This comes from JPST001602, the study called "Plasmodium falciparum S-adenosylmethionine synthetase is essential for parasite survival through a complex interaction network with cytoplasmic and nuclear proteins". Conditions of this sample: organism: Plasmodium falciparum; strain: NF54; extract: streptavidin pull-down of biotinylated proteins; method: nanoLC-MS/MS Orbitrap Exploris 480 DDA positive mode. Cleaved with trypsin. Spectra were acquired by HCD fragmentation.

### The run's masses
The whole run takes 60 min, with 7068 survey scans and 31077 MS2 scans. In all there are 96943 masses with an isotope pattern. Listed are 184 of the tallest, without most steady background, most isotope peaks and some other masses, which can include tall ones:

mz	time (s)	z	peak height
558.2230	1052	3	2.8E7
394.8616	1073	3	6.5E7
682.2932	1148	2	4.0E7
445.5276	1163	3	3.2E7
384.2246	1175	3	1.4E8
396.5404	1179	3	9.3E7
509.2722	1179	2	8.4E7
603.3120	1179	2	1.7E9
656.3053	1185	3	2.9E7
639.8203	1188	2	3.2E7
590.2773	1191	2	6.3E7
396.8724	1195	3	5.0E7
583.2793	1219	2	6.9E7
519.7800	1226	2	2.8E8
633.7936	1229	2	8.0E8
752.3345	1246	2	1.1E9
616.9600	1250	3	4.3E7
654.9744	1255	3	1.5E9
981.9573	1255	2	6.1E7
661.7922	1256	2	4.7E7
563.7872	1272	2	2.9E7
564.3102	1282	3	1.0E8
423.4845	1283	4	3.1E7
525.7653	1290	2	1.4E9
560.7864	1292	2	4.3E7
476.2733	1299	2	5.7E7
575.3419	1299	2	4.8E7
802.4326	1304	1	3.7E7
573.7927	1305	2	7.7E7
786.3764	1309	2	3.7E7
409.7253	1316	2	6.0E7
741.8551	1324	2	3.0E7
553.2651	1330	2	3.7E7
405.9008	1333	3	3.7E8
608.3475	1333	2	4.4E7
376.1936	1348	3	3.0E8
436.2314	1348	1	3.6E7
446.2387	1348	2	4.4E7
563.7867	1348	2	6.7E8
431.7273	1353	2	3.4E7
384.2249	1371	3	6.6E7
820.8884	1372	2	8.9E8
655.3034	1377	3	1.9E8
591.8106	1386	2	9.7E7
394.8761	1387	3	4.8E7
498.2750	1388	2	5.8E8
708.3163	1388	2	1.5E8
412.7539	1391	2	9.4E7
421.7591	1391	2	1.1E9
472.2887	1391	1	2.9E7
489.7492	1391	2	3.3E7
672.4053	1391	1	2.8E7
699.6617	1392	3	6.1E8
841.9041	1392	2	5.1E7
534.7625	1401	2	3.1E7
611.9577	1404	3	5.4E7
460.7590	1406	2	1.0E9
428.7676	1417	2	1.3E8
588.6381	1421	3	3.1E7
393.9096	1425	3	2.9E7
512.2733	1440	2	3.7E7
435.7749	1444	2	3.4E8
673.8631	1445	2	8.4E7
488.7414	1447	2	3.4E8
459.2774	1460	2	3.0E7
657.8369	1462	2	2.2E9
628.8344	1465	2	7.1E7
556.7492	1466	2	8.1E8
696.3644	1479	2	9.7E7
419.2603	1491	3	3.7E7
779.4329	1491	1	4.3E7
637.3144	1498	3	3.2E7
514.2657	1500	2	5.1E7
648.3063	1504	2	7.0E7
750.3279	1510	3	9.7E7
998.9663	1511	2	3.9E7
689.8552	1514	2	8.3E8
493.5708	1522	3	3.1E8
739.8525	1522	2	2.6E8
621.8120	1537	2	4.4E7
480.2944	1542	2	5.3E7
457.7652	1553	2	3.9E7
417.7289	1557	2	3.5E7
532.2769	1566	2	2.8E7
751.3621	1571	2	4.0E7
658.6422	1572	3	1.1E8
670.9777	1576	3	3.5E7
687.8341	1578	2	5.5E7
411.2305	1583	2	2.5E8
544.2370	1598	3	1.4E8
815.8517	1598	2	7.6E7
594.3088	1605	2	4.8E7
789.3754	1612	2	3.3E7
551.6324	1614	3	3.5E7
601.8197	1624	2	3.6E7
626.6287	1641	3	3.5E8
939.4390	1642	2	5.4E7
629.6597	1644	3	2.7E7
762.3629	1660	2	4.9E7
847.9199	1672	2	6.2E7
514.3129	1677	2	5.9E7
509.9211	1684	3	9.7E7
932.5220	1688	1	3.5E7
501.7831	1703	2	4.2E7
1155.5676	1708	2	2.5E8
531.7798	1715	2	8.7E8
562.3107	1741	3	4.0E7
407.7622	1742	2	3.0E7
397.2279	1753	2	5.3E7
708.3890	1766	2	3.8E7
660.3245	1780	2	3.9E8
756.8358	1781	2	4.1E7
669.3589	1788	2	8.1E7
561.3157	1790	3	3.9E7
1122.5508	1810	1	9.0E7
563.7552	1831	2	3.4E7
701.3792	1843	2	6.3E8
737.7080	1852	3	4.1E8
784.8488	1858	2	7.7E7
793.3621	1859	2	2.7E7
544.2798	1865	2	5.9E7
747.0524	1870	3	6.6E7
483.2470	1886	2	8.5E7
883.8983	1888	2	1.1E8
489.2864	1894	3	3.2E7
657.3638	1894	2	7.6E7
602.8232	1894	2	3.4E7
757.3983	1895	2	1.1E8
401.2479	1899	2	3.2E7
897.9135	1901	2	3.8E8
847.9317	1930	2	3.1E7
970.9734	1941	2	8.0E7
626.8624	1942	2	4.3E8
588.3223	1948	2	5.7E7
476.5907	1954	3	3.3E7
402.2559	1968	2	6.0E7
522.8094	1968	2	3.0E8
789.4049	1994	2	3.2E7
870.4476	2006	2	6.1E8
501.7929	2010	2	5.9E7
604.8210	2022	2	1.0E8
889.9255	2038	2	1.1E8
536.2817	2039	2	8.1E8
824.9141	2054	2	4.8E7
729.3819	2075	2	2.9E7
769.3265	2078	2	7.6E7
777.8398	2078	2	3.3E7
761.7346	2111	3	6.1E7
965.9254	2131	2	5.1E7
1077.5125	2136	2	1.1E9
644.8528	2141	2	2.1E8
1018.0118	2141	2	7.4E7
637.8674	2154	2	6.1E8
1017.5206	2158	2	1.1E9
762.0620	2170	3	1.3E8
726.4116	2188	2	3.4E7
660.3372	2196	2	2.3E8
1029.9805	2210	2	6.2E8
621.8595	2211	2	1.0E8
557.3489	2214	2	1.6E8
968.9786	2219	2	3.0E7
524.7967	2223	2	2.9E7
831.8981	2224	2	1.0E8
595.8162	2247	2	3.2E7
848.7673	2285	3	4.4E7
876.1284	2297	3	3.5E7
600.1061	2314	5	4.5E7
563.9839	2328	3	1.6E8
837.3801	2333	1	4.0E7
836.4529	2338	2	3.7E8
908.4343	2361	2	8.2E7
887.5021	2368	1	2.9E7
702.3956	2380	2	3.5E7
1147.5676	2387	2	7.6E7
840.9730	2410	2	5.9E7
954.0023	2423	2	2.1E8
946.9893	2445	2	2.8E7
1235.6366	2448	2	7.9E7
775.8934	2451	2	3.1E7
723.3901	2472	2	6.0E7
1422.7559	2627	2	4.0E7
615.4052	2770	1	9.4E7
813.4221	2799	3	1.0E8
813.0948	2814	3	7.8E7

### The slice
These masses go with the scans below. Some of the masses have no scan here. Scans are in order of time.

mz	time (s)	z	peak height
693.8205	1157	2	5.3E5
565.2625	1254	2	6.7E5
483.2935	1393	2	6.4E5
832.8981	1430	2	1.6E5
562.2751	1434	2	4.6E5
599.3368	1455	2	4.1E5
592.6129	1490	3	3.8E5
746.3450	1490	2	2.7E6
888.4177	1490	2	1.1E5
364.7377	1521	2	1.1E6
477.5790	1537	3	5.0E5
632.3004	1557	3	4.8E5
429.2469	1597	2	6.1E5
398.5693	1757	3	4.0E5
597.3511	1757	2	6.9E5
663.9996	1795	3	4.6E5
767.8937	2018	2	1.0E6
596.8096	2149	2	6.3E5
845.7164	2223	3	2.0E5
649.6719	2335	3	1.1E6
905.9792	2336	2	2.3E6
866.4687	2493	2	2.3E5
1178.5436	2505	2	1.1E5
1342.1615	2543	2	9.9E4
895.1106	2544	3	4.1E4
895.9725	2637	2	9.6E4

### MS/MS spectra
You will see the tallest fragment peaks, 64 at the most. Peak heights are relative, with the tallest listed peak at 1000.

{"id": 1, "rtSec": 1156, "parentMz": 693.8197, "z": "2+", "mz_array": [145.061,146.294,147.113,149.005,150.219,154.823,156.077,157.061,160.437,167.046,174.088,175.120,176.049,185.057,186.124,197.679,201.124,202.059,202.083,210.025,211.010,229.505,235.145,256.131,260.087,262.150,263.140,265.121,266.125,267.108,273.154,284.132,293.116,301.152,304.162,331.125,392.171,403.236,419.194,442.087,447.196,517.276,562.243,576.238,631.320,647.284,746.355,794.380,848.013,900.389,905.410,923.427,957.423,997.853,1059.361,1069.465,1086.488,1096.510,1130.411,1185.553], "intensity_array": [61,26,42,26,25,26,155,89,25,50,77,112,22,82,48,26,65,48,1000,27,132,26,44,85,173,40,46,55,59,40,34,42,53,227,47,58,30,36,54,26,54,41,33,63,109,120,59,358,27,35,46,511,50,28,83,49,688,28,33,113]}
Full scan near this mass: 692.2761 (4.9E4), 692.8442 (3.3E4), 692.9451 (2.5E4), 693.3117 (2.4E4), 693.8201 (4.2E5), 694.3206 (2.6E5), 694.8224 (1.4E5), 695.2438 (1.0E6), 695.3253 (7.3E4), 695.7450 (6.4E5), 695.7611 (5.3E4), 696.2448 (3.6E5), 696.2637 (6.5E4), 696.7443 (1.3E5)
Best candidate: SNVYEYNNVER
Confidence: very strong, 99%
Interpreted peaks: 174.088 [a(2)], 175.120 [y(1)], 185.057 [b(2)-NH3], 202.083 [b(2)], 235.145 [internal VY-CO], 263.140 [internal VY], 265.121 [internal YE-CO], 273.154 [a(3)], 293.116 [internal YE], 301.152 [b(3)], 304.162 [y(2)], 403.236 [y(3)], 517.276 [y(4)], 576.238 [b(5)-NH3], 631.320 [y(5)], 794.380 [y(6)], 905.410 [y(7)-H2O], 923.427 [y(7)], 1069.465 [y(8)-NH3], 1086.488 [y(8)], 1185.553 [y(9)]

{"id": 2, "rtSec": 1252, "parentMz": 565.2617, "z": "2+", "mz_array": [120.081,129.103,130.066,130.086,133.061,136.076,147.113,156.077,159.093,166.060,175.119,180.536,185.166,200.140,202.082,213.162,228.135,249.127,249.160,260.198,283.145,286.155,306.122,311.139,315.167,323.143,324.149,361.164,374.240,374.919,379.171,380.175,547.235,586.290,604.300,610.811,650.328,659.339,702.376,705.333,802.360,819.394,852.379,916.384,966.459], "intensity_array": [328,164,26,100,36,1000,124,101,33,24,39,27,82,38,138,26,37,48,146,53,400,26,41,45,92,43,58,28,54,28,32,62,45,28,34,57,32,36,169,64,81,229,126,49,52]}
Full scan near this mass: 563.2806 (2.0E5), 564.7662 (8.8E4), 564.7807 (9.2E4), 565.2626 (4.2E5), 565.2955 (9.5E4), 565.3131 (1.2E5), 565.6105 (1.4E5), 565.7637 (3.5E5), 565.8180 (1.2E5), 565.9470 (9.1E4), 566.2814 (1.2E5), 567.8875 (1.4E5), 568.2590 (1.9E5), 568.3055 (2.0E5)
Best candidate: YFNTDDNLK
Confidence: very strong, 99%
Interpreted peaks: 120.081 [immonium F], 129.103 [y(1)-H2O], 130.086 [y(1)-NH3], 136.076 [immonium Y], 147.113 [y(1)], 200.140 [internal NL-CO], 228.135 [internal NL], 260.198 [y(2)], 283.145 [a(2)], 311.139 [b(2)], 374.240 [y(3)], 586.290 [y(5)-H2O], 604.300 [y(5)], 705.333 [y(6)], 802.360 [y(7)-NH3], 819.394 [y(7)], 966.459 [y(8)]

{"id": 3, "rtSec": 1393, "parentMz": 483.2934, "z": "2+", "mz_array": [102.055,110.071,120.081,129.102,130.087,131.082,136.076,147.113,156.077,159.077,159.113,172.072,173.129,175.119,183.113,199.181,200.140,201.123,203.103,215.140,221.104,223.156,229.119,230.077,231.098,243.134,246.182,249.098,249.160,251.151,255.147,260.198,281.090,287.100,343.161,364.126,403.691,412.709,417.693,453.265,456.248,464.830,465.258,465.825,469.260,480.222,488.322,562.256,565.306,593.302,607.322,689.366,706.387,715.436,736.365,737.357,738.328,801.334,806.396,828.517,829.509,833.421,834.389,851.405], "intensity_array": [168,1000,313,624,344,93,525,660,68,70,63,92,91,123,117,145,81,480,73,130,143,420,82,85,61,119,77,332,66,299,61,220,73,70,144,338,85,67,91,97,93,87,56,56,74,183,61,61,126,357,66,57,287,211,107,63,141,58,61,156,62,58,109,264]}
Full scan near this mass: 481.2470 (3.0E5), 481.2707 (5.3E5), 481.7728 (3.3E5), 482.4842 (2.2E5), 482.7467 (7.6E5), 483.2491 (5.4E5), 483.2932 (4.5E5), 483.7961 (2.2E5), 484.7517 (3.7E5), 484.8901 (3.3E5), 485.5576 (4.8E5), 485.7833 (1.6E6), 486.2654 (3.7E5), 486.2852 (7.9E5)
Best candidate: HINDIIIK
Confidence: very strong, 99%
Interpreted peaks: 110.071 [immonium H], 129.102 [y(1)-H2O], 130.087 [y(1)-NH3], 147.113 [y(1)], 223.156 [a(2)], 251.151 [b(2)], 260.198 [y(2)], 343.161 [internal IND], 456.248 [internal INDI], 480.222 [b(4)], 593.302 [b(5)], 689.366 [b(6)-NH3], 706.387 [b(6)], 715.436 [y(6)], 828.517 [y(7)]

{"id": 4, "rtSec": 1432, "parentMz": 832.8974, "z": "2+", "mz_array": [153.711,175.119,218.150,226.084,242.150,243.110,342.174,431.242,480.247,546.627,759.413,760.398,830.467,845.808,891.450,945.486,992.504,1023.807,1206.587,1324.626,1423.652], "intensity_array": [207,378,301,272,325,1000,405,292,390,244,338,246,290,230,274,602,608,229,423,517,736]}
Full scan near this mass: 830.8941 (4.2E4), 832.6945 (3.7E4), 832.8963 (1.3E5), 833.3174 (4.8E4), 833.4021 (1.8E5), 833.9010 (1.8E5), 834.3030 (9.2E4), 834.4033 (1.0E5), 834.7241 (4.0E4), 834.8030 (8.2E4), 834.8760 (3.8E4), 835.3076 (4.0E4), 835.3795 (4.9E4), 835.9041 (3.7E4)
Best candidate: LQGC[Carbamidomethyl]NFDAQSIAGQR
Confidence: strong, 90%
Interpreted peaks: 175.119 [y(1)], 242.150 [b(2)], 431.242 [y(4)], 759.413 [y(7)], 945.486 [y(9)], 1206.587 [y(11)], 1423.652 [y(13)]

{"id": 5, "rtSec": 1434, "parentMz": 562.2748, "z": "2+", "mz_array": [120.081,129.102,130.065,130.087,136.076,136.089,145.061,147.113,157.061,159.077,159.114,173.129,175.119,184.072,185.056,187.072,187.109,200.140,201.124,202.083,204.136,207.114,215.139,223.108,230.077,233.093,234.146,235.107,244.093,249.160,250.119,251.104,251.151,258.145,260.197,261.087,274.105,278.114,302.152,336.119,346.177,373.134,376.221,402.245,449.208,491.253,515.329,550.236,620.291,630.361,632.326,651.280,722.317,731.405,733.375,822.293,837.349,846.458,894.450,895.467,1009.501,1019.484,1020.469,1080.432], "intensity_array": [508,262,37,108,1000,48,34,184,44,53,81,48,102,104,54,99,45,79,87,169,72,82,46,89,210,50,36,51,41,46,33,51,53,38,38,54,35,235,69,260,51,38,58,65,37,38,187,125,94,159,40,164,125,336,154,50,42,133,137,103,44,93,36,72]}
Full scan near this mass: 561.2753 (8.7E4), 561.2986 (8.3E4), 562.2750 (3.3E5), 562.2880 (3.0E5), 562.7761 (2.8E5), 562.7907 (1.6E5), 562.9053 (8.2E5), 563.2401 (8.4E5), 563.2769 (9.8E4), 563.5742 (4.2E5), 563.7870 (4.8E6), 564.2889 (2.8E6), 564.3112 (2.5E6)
Best candidate: NDYTDINLR
Confidence: very strong, 99%
Interpreted peaks: 136.076 [immonium Y], 175.119 [y(1)], 202.083 [a(2)], 230.077 [b(2)], 402.245 [y(3)], 515.329 [y(4)], 630.361 [y(5)], 731.405 [y(6)], 1009.501 [y(8)]
Further peaks fit a co-eluting peptide: YNILEDTQK, 2+, precursor 562.29. Ions: 147.113 [y(1)], 278.114 [b(2)], 376.221 [y(3)], 620.291 [y(5)], 733.375 [y(6)], 846.458 [y(7)]

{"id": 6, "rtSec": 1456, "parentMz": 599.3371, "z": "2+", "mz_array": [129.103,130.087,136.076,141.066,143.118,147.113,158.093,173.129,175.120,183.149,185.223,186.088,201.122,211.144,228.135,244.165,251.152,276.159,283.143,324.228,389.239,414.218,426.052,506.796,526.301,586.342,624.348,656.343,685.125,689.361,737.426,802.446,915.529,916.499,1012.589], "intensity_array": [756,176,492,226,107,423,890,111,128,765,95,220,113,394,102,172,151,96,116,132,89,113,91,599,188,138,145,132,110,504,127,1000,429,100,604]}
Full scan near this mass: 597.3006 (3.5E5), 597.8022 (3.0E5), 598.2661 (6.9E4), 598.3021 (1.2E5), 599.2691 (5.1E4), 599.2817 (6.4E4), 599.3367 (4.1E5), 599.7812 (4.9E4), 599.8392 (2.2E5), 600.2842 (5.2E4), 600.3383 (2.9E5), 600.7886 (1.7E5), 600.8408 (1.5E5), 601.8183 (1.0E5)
Best candidate: NAPIIYHLEK
Confidence: very strong, 99%
Interpreted peaks: 129.103 [y(1)-H2O], 130.087 [y(1)-NH3], 136.076 [immonium Y], 147.113 [y(1)], 158.093 [a(2)], 183.149 [internal PI-CO], 186.088 [b(2)], 211.144 [internal PI], 251.152 [internal HL], 276.159 [y(2)], 283.143 [b(3)], 324.228 [internal PII], 389.239 [y(3)], 414.218 [internal IYH], 506.796 [y(8)(2+)], 526.301 [y(4)], 624.348 [internal PIIYH], 689.361 [y(5)], 802.446 [y(6)], 915.529 [y(7)], 1012.589 [y(8)]

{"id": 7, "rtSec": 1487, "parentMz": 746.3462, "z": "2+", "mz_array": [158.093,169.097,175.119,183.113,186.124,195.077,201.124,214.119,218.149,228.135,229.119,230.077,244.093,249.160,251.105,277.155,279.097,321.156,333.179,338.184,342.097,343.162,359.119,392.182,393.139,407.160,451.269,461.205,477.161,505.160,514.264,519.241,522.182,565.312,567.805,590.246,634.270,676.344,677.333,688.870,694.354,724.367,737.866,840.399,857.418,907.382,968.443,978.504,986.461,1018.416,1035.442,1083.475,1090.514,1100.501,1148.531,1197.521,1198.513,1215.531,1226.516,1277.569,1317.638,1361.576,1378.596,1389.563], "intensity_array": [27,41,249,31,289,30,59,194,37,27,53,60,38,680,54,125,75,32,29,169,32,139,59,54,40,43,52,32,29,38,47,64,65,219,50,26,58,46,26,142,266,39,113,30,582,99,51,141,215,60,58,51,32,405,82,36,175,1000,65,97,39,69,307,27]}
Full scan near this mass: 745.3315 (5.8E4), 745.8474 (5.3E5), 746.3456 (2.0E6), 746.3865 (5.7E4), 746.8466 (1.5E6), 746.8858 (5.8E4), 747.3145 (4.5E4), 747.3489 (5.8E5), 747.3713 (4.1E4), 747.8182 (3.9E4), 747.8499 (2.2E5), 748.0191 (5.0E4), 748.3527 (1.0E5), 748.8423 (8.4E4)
Best candidate: IYDNEYENIYR
Confidence: very strong, 99%
Interpreted peaks: 158.093 [y(1)-NH3], 175.119 [y(1)], 228.135 [internal NI], 230.077 [internal DN], 244.093 [internal NE], 249.160 [a(2)], 251.105 [internal YD-CO], 277.155 [b(2)], 279.097 [internal YD], 321.156 [y(2)-NH3], 338.184 [y(2)], 359.119 [internal DNE], 392.182 [b(3)], 393.139 [internal YDN], 407.160 [internal NEY], 451.269 [y(3)], 522.182 [internal YDNE], 565.312 [y(4)], 676.344 [y(5)-H2O], 677.333 [y(5)-NH3], 694.354 [y(5)], 840.399 [y(6)-NH3], 857.418 [y(6)], 968.443 [y(7)-H2O], 986.461 [y(7)], 1083.475 [y(8)-NH3], 1100.501 [y(8)], 1197.521 [y(9)-H2O], 1198.513 [y(9)-NH3], 1215.531 [y(9)], 1361.576 [y(10)-NH3], 1378.596 [y(10)]

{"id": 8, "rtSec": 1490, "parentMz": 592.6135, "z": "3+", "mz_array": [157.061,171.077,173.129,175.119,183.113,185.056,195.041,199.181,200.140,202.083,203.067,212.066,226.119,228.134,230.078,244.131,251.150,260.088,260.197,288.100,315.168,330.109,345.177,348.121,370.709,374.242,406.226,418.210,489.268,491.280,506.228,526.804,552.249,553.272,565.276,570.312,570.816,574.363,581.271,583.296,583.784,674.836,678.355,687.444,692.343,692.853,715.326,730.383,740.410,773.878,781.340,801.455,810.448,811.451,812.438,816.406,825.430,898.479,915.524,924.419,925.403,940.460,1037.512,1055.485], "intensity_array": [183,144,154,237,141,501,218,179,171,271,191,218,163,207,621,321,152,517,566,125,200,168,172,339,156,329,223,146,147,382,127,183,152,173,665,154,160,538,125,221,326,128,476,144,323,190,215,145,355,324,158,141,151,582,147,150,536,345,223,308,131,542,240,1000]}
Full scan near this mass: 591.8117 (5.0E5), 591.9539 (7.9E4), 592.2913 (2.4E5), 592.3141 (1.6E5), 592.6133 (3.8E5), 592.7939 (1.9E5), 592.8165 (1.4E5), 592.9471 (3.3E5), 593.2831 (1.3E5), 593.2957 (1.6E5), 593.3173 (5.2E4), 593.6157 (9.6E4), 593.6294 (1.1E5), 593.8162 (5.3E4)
Best candidate: DNYDESHNNISLNLK
Confidence: very strong, 99%
Interpreted peaks: 202.083 [a(2)], 212.066 [b(2)-H2O], 230.078 [b(2)], 260.197 [y(2)], 315.168 [internal NIS], 374.242 [y(3)], 526.804 [y(9)(2+)], 570.312 [y(10)(2+)], 570.816 [y(10)(2+) iso1], 574.363 [y(5)], 687.444 [y(6)], 692.343 [y(12)(2+)], 773.878 [y(13)(2+)], 915.524 [y(8)]

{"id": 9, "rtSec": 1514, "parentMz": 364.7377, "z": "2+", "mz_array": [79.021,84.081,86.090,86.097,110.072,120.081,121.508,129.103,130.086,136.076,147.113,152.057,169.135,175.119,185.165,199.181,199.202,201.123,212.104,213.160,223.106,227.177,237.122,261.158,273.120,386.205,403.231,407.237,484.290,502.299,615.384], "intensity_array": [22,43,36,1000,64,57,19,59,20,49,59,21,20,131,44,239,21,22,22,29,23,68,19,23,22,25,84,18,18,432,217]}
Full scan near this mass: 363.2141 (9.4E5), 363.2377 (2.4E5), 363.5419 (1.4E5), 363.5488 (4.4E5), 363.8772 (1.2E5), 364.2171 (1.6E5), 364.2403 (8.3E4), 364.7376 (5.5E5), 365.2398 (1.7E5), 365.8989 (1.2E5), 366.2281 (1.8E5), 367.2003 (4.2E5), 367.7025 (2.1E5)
Best candidate: LIVAANK
Confidence: strong, 90%
Interpreted peaks: 84.081 [immonium K-NH3], 86.097 [immonium L/I], 129.103 [y(1)-H2O], 130.086 [y(1)-NH3], 147.113 [y(1)], 185.165 [internal IV-CO], 199.181 [a(2)], 213.160 [internal IV], 227.177 [b(2)], 261.158 [y(2)], 386.205 [y(4)-NH3], 403.231 [y(4)], 502.299 [y(5)], 615.384 [y(6)]

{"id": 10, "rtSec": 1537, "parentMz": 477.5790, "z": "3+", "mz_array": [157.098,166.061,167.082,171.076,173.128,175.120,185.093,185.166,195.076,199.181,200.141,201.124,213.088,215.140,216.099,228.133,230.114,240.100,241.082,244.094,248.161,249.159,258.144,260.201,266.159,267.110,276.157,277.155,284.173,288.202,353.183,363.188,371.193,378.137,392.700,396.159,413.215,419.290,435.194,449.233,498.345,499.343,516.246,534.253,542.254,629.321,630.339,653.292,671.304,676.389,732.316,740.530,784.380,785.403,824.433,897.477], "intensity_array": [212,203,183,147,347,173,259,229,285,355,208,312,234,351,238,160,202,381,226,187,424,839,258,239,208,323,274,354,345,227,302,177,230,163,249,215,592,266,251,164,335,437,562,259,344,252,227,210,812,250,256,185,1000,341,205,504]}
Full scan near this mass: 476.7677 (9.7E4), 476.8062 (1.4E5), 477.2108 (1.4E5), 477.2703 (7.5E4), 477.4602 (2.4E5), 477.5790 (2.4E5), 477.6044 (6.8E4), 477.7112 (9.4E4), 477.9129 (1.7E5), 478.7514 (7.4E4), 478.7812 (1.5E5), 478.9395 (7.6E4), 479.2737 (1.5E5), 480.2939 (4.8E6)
Best candidate: QEIYLLEEHEK
Confidence: very strong, 99%
Interpreted peaks: 230.114 [a(2)], 240.100 [b(2)-H2O], 241.082 [b(2)-NH3], 258.144 [y(2)-H2O], 276.157 [y(2)], 353.183 [b(3)-H2O], 371.193 [b(3)], 392.700 [y(6)(2+)], 413.215 [y(3)], 449.233 [y(7)(2+)], 516.246 [b(4)-H2O], 534.253 [b(4)], 542.254 [y(4)], 629.321 [b(5)-H2O], 653.292 [y(5)-H2O], 671.304 [y(5)], 784.380 [y(6)], 897.477 [y(7)]

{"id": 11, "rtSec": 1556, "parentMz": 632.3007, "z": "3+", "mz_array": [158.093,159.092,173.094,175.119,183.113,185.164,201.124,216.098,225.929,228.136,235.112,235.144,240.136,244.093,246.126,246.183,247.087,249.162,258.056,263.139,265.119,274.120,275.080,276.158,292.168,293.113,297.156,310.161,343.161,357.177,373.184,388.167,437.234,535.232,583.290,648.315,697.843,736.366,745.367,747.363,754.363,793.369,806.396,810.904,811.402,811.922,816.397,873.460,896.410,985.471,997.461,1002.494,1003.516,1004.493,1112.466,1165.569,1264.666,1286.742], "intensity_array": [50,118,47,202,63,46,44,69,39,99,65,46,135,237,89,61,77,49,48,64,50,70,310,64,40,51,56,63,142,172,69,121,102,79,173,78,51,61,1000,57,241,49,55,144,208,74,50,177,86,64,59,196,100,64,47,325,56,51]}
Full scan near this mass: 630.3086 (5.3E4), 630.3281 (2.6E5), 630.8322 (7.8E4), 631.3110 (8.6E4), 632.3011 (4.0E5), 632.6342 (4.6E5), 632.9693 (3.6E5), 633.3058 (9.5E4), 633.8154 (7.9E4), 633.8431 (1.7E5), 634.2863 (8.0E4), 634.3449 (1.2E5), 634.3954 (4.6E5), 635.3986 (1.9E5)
Best candidate: NC[Carbamidomethyl]LNEVYEKPLNMDR
Confidence: very strong, 99%
Interpreted peaks: 158.093 [y(1)-NH3], 175.119 [y(1)], 216.098 [internal NE-CO], 228.136 [internal LN], 235.144 [internal VY-CO], 244.093 [internal NE], 246.126 [internal C[Carbamidomethyl]L-CO], 247.087 [a(2)], 258.056 [b(2)-NH3], 263.139 [internal VY], 265.119 [internal YE-CO], 274.120 [internal C[Carbamidomethyl]L], 275.080 [b(2)], 293.113 [internal YE], 343.161 [internal NEV], 357.177 [internal LNE], 373.184 [y(6)(2+)], 388.167 [b(3)], 437.234 [y(7)(2+)], 535.232 [y(4)], 583.290 [y(9)(2+)], 648.315 [y(5)], 745.367 [y(6)], 754.363 [y(12)(2+)], 810.904 [y(13)(2+)], 811.402 [y(13)(2+) iso1], 873.460 [y(7)], 985.471 [y(8)-NH3], 1002.494 [y(8)], 1165.569 [y(9)]

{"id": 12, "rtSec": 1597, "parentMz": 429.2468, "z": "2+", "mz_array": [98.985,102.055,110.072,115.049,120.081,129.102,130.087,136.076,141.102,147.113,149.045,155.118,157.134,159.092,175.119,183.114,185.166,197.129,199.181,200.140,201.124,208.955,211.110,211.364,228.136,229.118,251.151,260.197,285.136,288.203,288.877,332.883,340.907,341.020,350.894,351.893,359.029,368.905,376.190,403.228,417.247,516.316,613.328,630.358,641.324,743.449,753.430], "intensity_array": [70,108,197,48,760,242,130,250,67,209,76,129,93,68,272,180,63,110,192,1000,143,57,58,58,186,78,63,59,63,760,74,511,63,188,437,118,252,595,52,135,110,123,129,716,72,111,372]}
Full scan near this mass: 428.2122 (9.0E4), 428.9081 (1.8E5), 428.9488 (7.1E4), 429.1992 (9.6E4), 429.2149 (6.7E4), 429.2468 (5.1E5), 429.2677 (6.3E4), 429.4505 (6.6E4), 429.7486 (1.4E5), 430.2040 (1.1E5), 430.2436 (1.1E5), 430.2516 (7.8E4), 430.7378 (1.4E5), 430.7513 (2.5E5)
Best candidate: NLNIDLR
Confidence: very strong, 99%
Interpreted peaks: 175.119 [y(1)], 200.140 [a(2)], 211.110 [b(2)-NH3], 228.136 [b(2)], 288.203 [y(2)], 403.228 [y(3)], 516.316 [y(4)], 613.328 [y(5)-NH3], 630.358 [y(5)], 743.449 [y(6)]

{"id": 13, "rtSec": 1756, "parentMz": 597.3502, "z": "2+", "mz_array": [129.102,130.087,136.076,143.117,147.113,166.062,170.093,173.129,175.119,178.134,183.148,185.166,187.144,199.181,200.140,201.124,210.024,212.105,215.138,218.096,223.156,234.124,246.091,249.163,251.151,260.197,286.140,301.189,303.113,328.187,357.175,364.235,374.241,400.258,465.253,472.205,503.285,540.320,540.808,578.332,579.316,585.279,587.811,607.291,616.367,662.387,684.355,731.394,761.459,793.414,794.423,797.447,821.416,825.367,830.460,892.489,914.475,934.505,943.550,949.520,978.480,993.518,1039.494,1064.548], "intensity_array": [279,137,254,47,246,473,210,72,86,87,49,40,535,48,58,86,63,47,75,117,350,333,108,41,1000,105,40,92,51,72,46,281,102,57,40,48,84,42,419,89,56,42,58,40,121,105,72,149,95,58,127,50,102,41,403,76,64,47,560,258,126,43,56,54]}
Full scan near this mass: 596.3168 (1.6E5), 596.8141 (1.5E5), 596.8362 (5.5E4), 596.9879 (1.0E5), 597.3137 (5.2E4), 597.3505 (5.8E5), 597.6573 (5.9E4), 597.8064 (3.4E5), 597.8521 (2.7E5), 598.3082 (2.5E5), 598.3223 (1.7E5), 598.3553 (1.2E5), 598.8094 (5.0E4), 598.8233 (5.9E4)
Best candidate: IHLVDIENIK
Confidence: very strong, 99%
Interpreted peaks: 129.102 [y(1)-H2O], 130.087 [y(1)-NH3], 147.113 [y(1)], 223.156 [a(2)], 251.151 [b(2)], 260.197 [y(2)], 328.187 [internal LVD], 357.175 [internal IEN], 364.235 [b(3)], 374.241 [y(3)], 472.205 [internal DIEN], 503.285 [y(4)], 540.808 [y(9)(2+)], 578.332 [b(5)], 616.367 [y(5)], 731.394 [y(6)], 830.460 [y(7)], 934.505 [b(8)], 943.550 [y(8)]
Further peaks fit a co-eluting peptide: NMGMVYVVGPK, 2+, precursor 597.81. Ions: 246.091 [b(2)], 301.189 [y(3)], 303.113 [b(3)], 400.258 [y(4)], 662.387 [y(6)], 761.459 [y(7)], 949.520 [y(9)]

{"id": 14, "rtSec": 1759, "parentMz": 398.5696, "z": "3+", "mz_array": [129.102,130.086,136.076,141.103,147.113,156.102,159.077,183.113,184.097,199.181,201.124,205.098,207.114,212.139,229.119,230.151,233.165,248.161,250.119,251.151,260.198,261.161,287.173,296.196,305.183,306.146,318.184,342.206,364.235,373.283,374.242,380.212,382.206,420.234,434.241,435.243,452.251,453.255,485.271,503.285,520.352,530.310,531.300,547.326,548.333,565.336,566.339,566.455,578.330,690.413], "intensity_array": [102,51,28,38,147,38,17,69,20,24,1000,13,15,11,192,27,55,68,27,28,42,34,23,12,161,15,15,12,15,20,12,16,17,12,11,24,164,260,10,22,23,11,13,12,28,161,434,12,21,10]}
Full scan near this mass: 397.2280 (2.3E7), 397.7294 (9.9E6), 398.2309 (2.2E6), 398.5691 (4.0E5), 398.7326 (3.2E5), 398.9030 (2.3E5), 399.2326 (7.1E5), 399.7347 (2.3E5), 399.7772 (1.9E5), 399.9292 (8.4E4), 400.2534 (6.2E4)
Same neutral mass as scan 13, at another charge and at about the same time. Shared peaks include that scan's b(2), b(3), b(5), y(1), y(2), y(3) and y(4).
Best candidate: IHLVDIENIK
Confidence: strong, 90%
Interpreted peaks: 129.102 [y(1)-H2O], 130.086 [y(1)-NH3], 147.113 [y(1)], 251.151 [b(2)], 260.198 [y(2)], 364.235 [b(3)], 374.242 [y(3)], 485.271 [y(4)-H2O], 503.285 [y(4)], 578.330 [b(5)]

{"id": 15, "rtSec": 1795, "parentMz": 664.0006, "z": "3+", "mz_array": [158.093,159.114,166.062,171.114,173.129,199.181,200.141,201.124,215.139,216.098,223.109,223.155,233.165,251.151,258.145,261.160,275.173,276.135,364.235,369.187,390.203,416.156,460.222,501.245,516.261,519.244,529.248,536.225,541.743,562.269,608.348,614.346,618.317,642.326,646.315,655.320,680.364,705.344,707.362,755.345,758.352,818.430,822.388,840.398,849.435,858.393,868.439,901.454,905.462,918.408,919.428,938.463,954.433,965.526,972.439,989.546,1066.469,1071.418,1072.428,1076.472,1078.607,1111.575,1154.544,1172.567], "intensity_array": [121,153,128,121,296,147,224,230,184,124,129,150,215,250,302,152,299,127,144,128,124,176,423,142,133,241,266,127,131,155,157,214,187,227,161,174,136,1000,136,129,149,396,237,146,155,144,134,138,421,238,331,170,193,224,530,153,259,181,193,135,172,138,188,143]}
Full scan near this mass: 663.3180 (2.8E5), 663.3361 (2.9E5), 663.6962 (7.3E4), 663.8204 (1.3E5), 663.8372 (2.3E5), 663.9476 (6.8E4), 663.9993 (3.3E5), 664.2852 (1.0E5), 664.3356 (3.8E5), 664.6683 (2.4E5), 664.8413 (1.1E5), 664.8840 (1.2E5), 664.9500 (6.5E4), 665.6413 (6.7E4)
Best candidate: YDHLIDTNLSISVEDQK
Confidence: very strong, 99%
Interpreted peaks: 258.145 [y(2)-NH3], 275.173 [y(2)], 364.235 [internal HLI], 390.203 [y(3)], 416.156 [b(3)], 501.245 [a(4)], 519.244 [y(4)], 529.248 [b(4)], 618.317 [y(5)], 642.326 [b(5)], 705.344 [y(6)], 818.430 [y(7)], 840.398 [b(7)-H2O], 858.393 [b(7)], 905.462 [y(8)], 954.433 [b(8)-H2O], 972.439 [b(8)], 1154.544 [b(10)-H2O], 1172.567 [b(10)]

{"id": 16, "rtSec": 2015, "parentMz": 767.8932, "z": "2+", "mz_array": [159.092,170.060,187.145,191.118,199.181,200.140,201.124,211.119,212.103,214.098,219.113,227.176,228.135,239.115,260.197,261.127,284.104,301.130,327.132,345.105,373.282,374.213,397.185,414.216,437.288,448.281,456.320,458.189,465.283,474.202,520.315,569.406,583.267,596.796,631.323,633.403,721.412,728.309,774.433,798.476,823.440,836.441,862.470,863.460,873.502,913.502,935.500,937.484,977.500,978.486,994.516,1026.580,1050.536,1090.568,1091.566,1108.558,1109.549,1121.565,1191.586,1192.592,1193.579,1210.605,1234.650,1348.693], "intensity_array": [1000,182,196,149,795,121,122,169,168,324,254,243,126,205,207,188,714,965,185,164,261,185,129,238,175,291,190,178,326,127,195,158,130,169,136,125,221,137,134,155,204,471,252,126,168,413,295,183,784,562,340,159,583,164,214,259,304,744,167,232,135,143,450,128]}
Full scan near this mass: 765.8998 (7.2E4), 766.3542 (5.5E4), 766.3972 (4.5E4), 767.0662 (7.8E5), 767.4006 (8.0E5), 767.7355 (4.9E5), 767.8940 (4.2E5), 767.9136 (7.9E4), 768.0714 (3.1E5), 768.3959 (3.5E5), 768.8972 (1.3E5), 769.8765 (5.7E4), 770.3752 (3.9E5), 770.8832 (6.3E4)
Best candidate: WNLADVDSSVSLTK
Confidence: very strong, 99%
Interpreted peaks: 159.092 [immonium W], 284.104 [b(2)-NH3], 301.130 [b(2)], 397.185 [b(3)-NH3], 414.216 [b(3)], 448.281 [y(4)], 721.412 [y(7)], 836.441 [y(8)], 935.500 [y(9)], 1050.536 [y(10)], 1121.565 [y(11)], 1234.650 [y(12)], 1348.693 [y(13)]

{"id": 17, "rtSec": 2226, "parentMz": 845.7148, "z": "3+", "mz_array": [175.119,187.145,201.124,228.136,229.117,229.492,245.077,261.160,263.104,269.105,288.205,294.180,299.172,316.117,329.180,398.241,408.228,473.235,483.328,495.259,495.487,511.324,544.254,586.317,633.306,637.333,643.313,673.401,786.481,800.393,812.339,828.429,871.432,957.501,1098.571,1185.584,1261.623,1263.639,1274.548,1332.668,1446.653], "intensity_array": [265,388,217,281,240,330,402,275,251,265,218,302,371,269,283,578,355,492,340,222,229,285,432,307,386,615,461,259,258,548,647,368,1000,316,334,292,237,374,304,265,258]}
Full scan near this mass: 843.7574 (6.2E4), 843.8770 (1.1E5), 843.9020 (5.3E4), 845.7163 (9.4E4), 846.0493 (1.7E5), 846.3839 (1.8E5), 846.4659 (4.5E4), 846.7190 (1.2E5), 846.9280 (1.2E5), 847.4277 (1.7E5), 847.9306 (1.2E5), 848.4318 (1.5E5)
Best candidate: MHNSDNLFDEAYNLAYTQNFK
Confidence: very strong, 99%
Interpreted peaks: 269.105 [b(2)], 294.180 [y(2)], 299.172 [internal NLA], 316.117 [internal DEA], 408.228 [y(3)], 637.333 [y(5)], 800.393 [y(6)], 812.339 [b(7)], 871.432 [y(7)], 1098.571 [y(9)], 1261.623 [y(10)], 1332.668 [y(11)]

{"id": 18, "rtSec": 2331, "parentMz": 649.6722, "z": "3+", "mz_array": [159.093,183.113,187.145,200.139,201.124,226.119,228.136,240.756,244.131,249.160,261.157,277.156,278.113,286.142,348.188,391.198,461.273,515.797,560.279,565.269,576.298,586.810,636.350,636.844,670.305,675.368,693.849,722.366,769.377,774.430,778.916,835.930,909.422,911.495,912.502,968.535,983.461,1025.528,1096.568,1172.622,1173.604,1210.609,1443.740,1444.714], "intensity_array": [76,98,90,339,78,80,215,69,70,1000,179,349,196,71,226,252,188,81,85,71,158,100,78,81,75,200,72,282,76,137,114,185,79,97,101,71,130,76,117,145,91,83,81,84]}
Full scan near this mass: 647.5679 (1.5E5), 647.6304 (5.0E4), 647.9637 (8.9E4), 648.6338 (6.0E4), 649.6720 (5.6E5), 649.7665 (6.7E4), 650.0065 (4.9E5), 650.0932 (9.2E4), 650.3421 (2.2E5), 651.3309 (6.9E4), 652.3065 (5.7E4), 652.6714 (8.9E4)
Best candidate: LYNLGDVFNHVVDISNK
Confidence: very strong, 99%
Interpreted peaks: 183.113 [internal IS-H2O], 200.139 [internal NL-CO], 201.124 [internal IS], 228.136 [internal NL], 244.131 [y(2)-NH3], 249.160 [a(2)], 261.157 [y(2)], 277.156 [b(2)], 278.113 [internal YN], 286.142 [internal LGD], 348.188 [y(3)], 391.198 [b(3)], 461.273 [y(4)], 576.298 [y(5)], 586.810 [y(10)(2+)], 636.350 [y(11)(2+)], 675.368 [y(6)], 693.849 [y(12)(2+)], 722.366 [y(13)(2+)], 774.430 [y(7)], 778.916 [y(14)(2+)], 835.930 [y(15)(2+)], 911.495 [y(8)], 912.502 [y(8) iso1], 1025.528 [y(9)], 1172.622 [y(10)], 1443.740 [y(13)]

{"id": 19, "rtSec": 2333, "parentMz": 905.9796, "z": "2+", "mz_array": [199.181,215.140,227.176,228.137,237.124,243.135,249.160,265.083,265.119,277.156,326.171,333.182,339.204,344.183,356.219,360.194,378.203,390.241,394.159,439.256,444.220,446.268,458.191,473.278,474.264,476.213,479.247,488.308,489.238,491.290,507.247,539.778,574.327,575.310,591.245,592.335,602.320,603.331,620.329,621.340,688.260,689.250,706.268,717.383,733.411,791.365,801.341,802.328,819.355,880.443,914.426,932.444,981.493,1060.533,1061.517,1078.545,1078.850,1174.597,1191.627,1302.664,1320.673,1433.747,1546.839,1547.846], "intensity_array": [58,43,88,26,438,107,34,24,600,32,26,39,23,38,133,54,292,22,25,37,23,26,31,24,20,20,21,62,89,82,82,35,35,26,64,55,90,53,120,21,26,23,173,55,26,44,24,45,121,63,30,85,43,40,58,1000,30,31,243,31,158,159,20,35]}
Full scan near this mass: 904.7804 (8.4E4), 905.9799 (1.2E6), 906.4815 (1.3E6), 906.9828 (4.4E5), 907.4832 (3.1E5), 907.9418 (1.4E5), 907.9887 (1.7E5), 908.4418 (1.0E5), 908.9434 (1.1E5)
Best candidate: TYILELPTYNDDIIK
Confidence: very strong, 99%
Interpreted peaks: 199.181 [internal IL-CO], 215.140 [internal LE-CO], 227.176 [internal IL], 237.124 [a(2)], 243.135 [internal LE], 249.160 [internal YI-CO], 265.119 [b(2)], 277.156 [internal YI], 356.219 [internal ILE], 360.194 [b(3)-H2O], 378.203 [b(3)], 390.241 [internal YIL], 458.191 [internal NDDI], 473.278 [b(4)-H2O], 476.213 [internal PTYN], 488.308 [y(4)], 491.290 [b(4)], 539.778 [y(9)(2+)], 591.245 [internal PTYND], 592.335 [a(5)], 602.320 [b(5)-H2O], 603.331 [y(5)], 620.329 [b(5)], 706.268 [internal PTYNDD], 717.383 [y(6)], 733.411 [b(6)], 880.443 [y(7)], 981.493 [y(8)], 1060.533 [y(9)-H2O], 1061.517 [y(9)-NH3], 1078.545 [y(9)], 1174.597 [y(10)-NH3], 1191.627 [y(10)], 1302.664 [y(11)-H2O], 1320.673 [y(11)], 1433.747 [y(12)], 1546.839 [y(13)], 1547.846 [y(13) iso1]

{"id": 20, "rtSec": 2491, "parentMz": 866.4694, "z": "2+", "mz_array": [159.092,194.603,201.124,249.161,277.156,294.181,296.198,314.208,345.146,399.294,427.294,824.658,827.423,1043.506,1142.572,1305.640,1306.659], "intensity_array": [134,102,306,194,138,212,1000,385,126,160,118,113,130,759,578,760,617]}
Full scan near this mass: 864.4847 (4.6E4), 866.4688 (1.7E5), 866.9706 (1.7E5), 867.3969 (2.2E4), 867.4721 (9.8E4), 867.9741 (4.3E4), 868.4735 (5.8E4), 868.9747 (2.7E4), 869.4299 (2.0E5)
Best candidate: LSLLYVSEQYELFK
Confidence: very strong, 99%
Interpreted peaks: 201.124 [b(2)], 277.156 [y(2)-NH3], 294.181 [y(2)], 296.198 [b(3)-H2O], 314.208 [b(3)], 427.294 [b(4)], 827.423 [y(6)], 1043.506 [y(8)], 1142.572 [y(9)], 1305.640 [y(10)]

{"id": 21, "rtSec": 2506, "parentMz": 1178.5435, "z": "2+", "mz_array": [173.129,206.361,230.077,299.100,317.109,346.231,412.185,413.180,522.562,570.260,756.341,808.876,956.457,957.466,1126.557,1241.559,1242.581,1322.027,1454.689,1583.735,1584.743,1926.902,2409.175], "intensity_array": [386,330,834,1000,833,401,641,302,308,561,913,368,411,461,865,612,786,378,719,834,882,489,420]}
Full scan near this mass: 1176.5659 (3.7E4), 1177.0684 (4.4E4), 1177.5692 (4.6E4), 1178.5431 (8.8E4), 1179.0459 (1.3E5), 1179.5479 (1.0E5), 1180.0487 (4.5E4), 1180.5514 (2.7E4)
Best candidate: DNSLEDVENVDGLSLWEMYK
Confidence: strong, 90%
Interpreted peaks: 230.077 [b(2)], 299.100 [b(3)-H2O], 317.109 [b(3)], 412.185 [b(4)-H2O], 570.260 [y(4)], 756.341 [y(5)], 956.457 [y(7)], 957.466 [y(7) iso1], 1126.557 [y(9)], 1454.689 [y(12)], 1583.735 [y(13)], 1584.743 [y(13) iso1], 1926.902 [y(16)]

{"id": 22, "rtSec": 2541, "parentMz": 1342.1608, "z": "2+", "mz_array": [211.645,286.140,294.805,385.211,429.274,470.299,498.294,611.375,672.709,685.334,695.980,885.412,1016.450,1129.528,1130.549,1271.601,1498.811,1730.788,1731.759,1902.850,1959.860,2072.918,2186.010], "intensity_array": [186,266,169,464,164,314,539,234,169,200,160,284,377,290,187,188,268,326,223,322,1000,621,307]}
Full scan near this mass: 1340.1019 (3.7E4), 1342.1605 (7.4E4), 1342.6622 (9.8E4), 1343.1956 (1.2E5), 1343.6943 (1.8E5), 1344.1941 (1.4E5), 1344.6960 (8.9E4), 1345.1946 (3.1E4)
Best candidate: LN[Deamidated]GLVIIGGDGSNSNAALMAEYFAER
Confidence: strong, 85%
Interpreted peaks: 286.140 [b(3)], 385.211 [internal N[Deamidated]GLV], 470.299 [a(5)], 498.294 [b(5)], 611.375 [b(6)], 685.334 [y(5)], 885.412 [y(7)], 1016.450 [y(8)], 1129.528 [y(9)], 1271.601 [y(11)], 1730.788 [y(16)], 1902.850 [y(18)], 1959.860 [y(19)], 2072.918 [y(20)], 2186.010 [y(21)]

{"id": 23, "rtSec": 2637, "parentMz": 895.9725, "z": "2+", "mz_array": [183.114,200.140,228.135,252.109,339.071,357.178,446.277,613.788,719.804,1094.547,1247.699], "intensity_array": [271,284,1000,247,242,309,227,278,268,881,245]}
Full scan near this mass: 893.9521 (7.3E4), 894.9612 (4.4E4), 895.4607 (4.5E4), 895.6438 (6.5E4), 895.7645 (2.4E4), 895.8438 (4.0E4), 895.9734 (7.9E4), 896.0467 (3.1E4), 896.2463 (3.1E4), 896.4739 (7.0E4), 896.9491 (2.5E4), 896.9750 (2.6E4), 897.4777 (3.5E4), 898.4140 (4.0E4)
Best candidate: LNIDQIYENLEWIK
Confidence: weak, 60%
Interpreted peaks: 200.140 [a(2)], 228.135 [b(2)], 357.178 [internal IDQ], 446.277 [y(3)], 1094.547 [y(8)]

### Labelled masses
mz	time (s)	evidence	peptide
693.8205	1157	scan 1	SNVYEYNNVER
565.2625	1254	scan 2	YFNTDDNLK
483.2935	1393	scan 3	HINDIIIK
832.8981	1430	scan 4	LQGC[Carbamidomethyl]NFDAQSIAGQR
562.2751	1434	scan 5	NDYTDINLR
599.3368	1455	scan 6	NAPIIYHLEK
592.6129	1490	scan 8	DNYDESHNNISLNLK
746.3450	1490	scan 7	IYDNEYENIYR
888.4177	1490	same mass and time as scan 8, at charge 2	DNYDESHNNISLNLK
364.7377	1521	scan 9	LIVAANK
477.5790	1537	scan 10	QEIYLLEEHEK
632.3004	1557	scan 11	NC[Carbamidomethyl]LNEVYEKPLNMDR
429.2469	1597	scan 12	NLNIDLR
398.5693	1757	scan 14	IHLVDIENIK
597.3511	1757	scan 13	IHLVDIENIK
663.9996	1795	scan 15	YDHLIDTNLSISVEDQK
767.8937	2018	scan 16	WNLADVDSSVSLTK
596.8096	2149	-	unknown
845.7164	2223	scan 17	MHNSDNLFDEAYNLAYTQNFK
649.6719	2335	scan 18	LYNLGDVFNHVVDISNK
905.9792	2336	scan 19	TYILELPTYNDDIIK
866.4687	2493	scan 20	LSLLYVSEQYELFK
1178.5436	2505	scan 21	DNSLEDVENVDGLSLWEMYK
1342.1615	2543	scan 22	LN[Deamidated]GLVIIGGDGSNSNAALMAEYFAER
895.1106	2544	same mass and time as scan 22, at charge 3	LN[Deamidated]GLVIIGGDGSNSNAALMAEYFAER
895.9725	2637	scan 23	LNIDQIYENLEWIK (uncertain)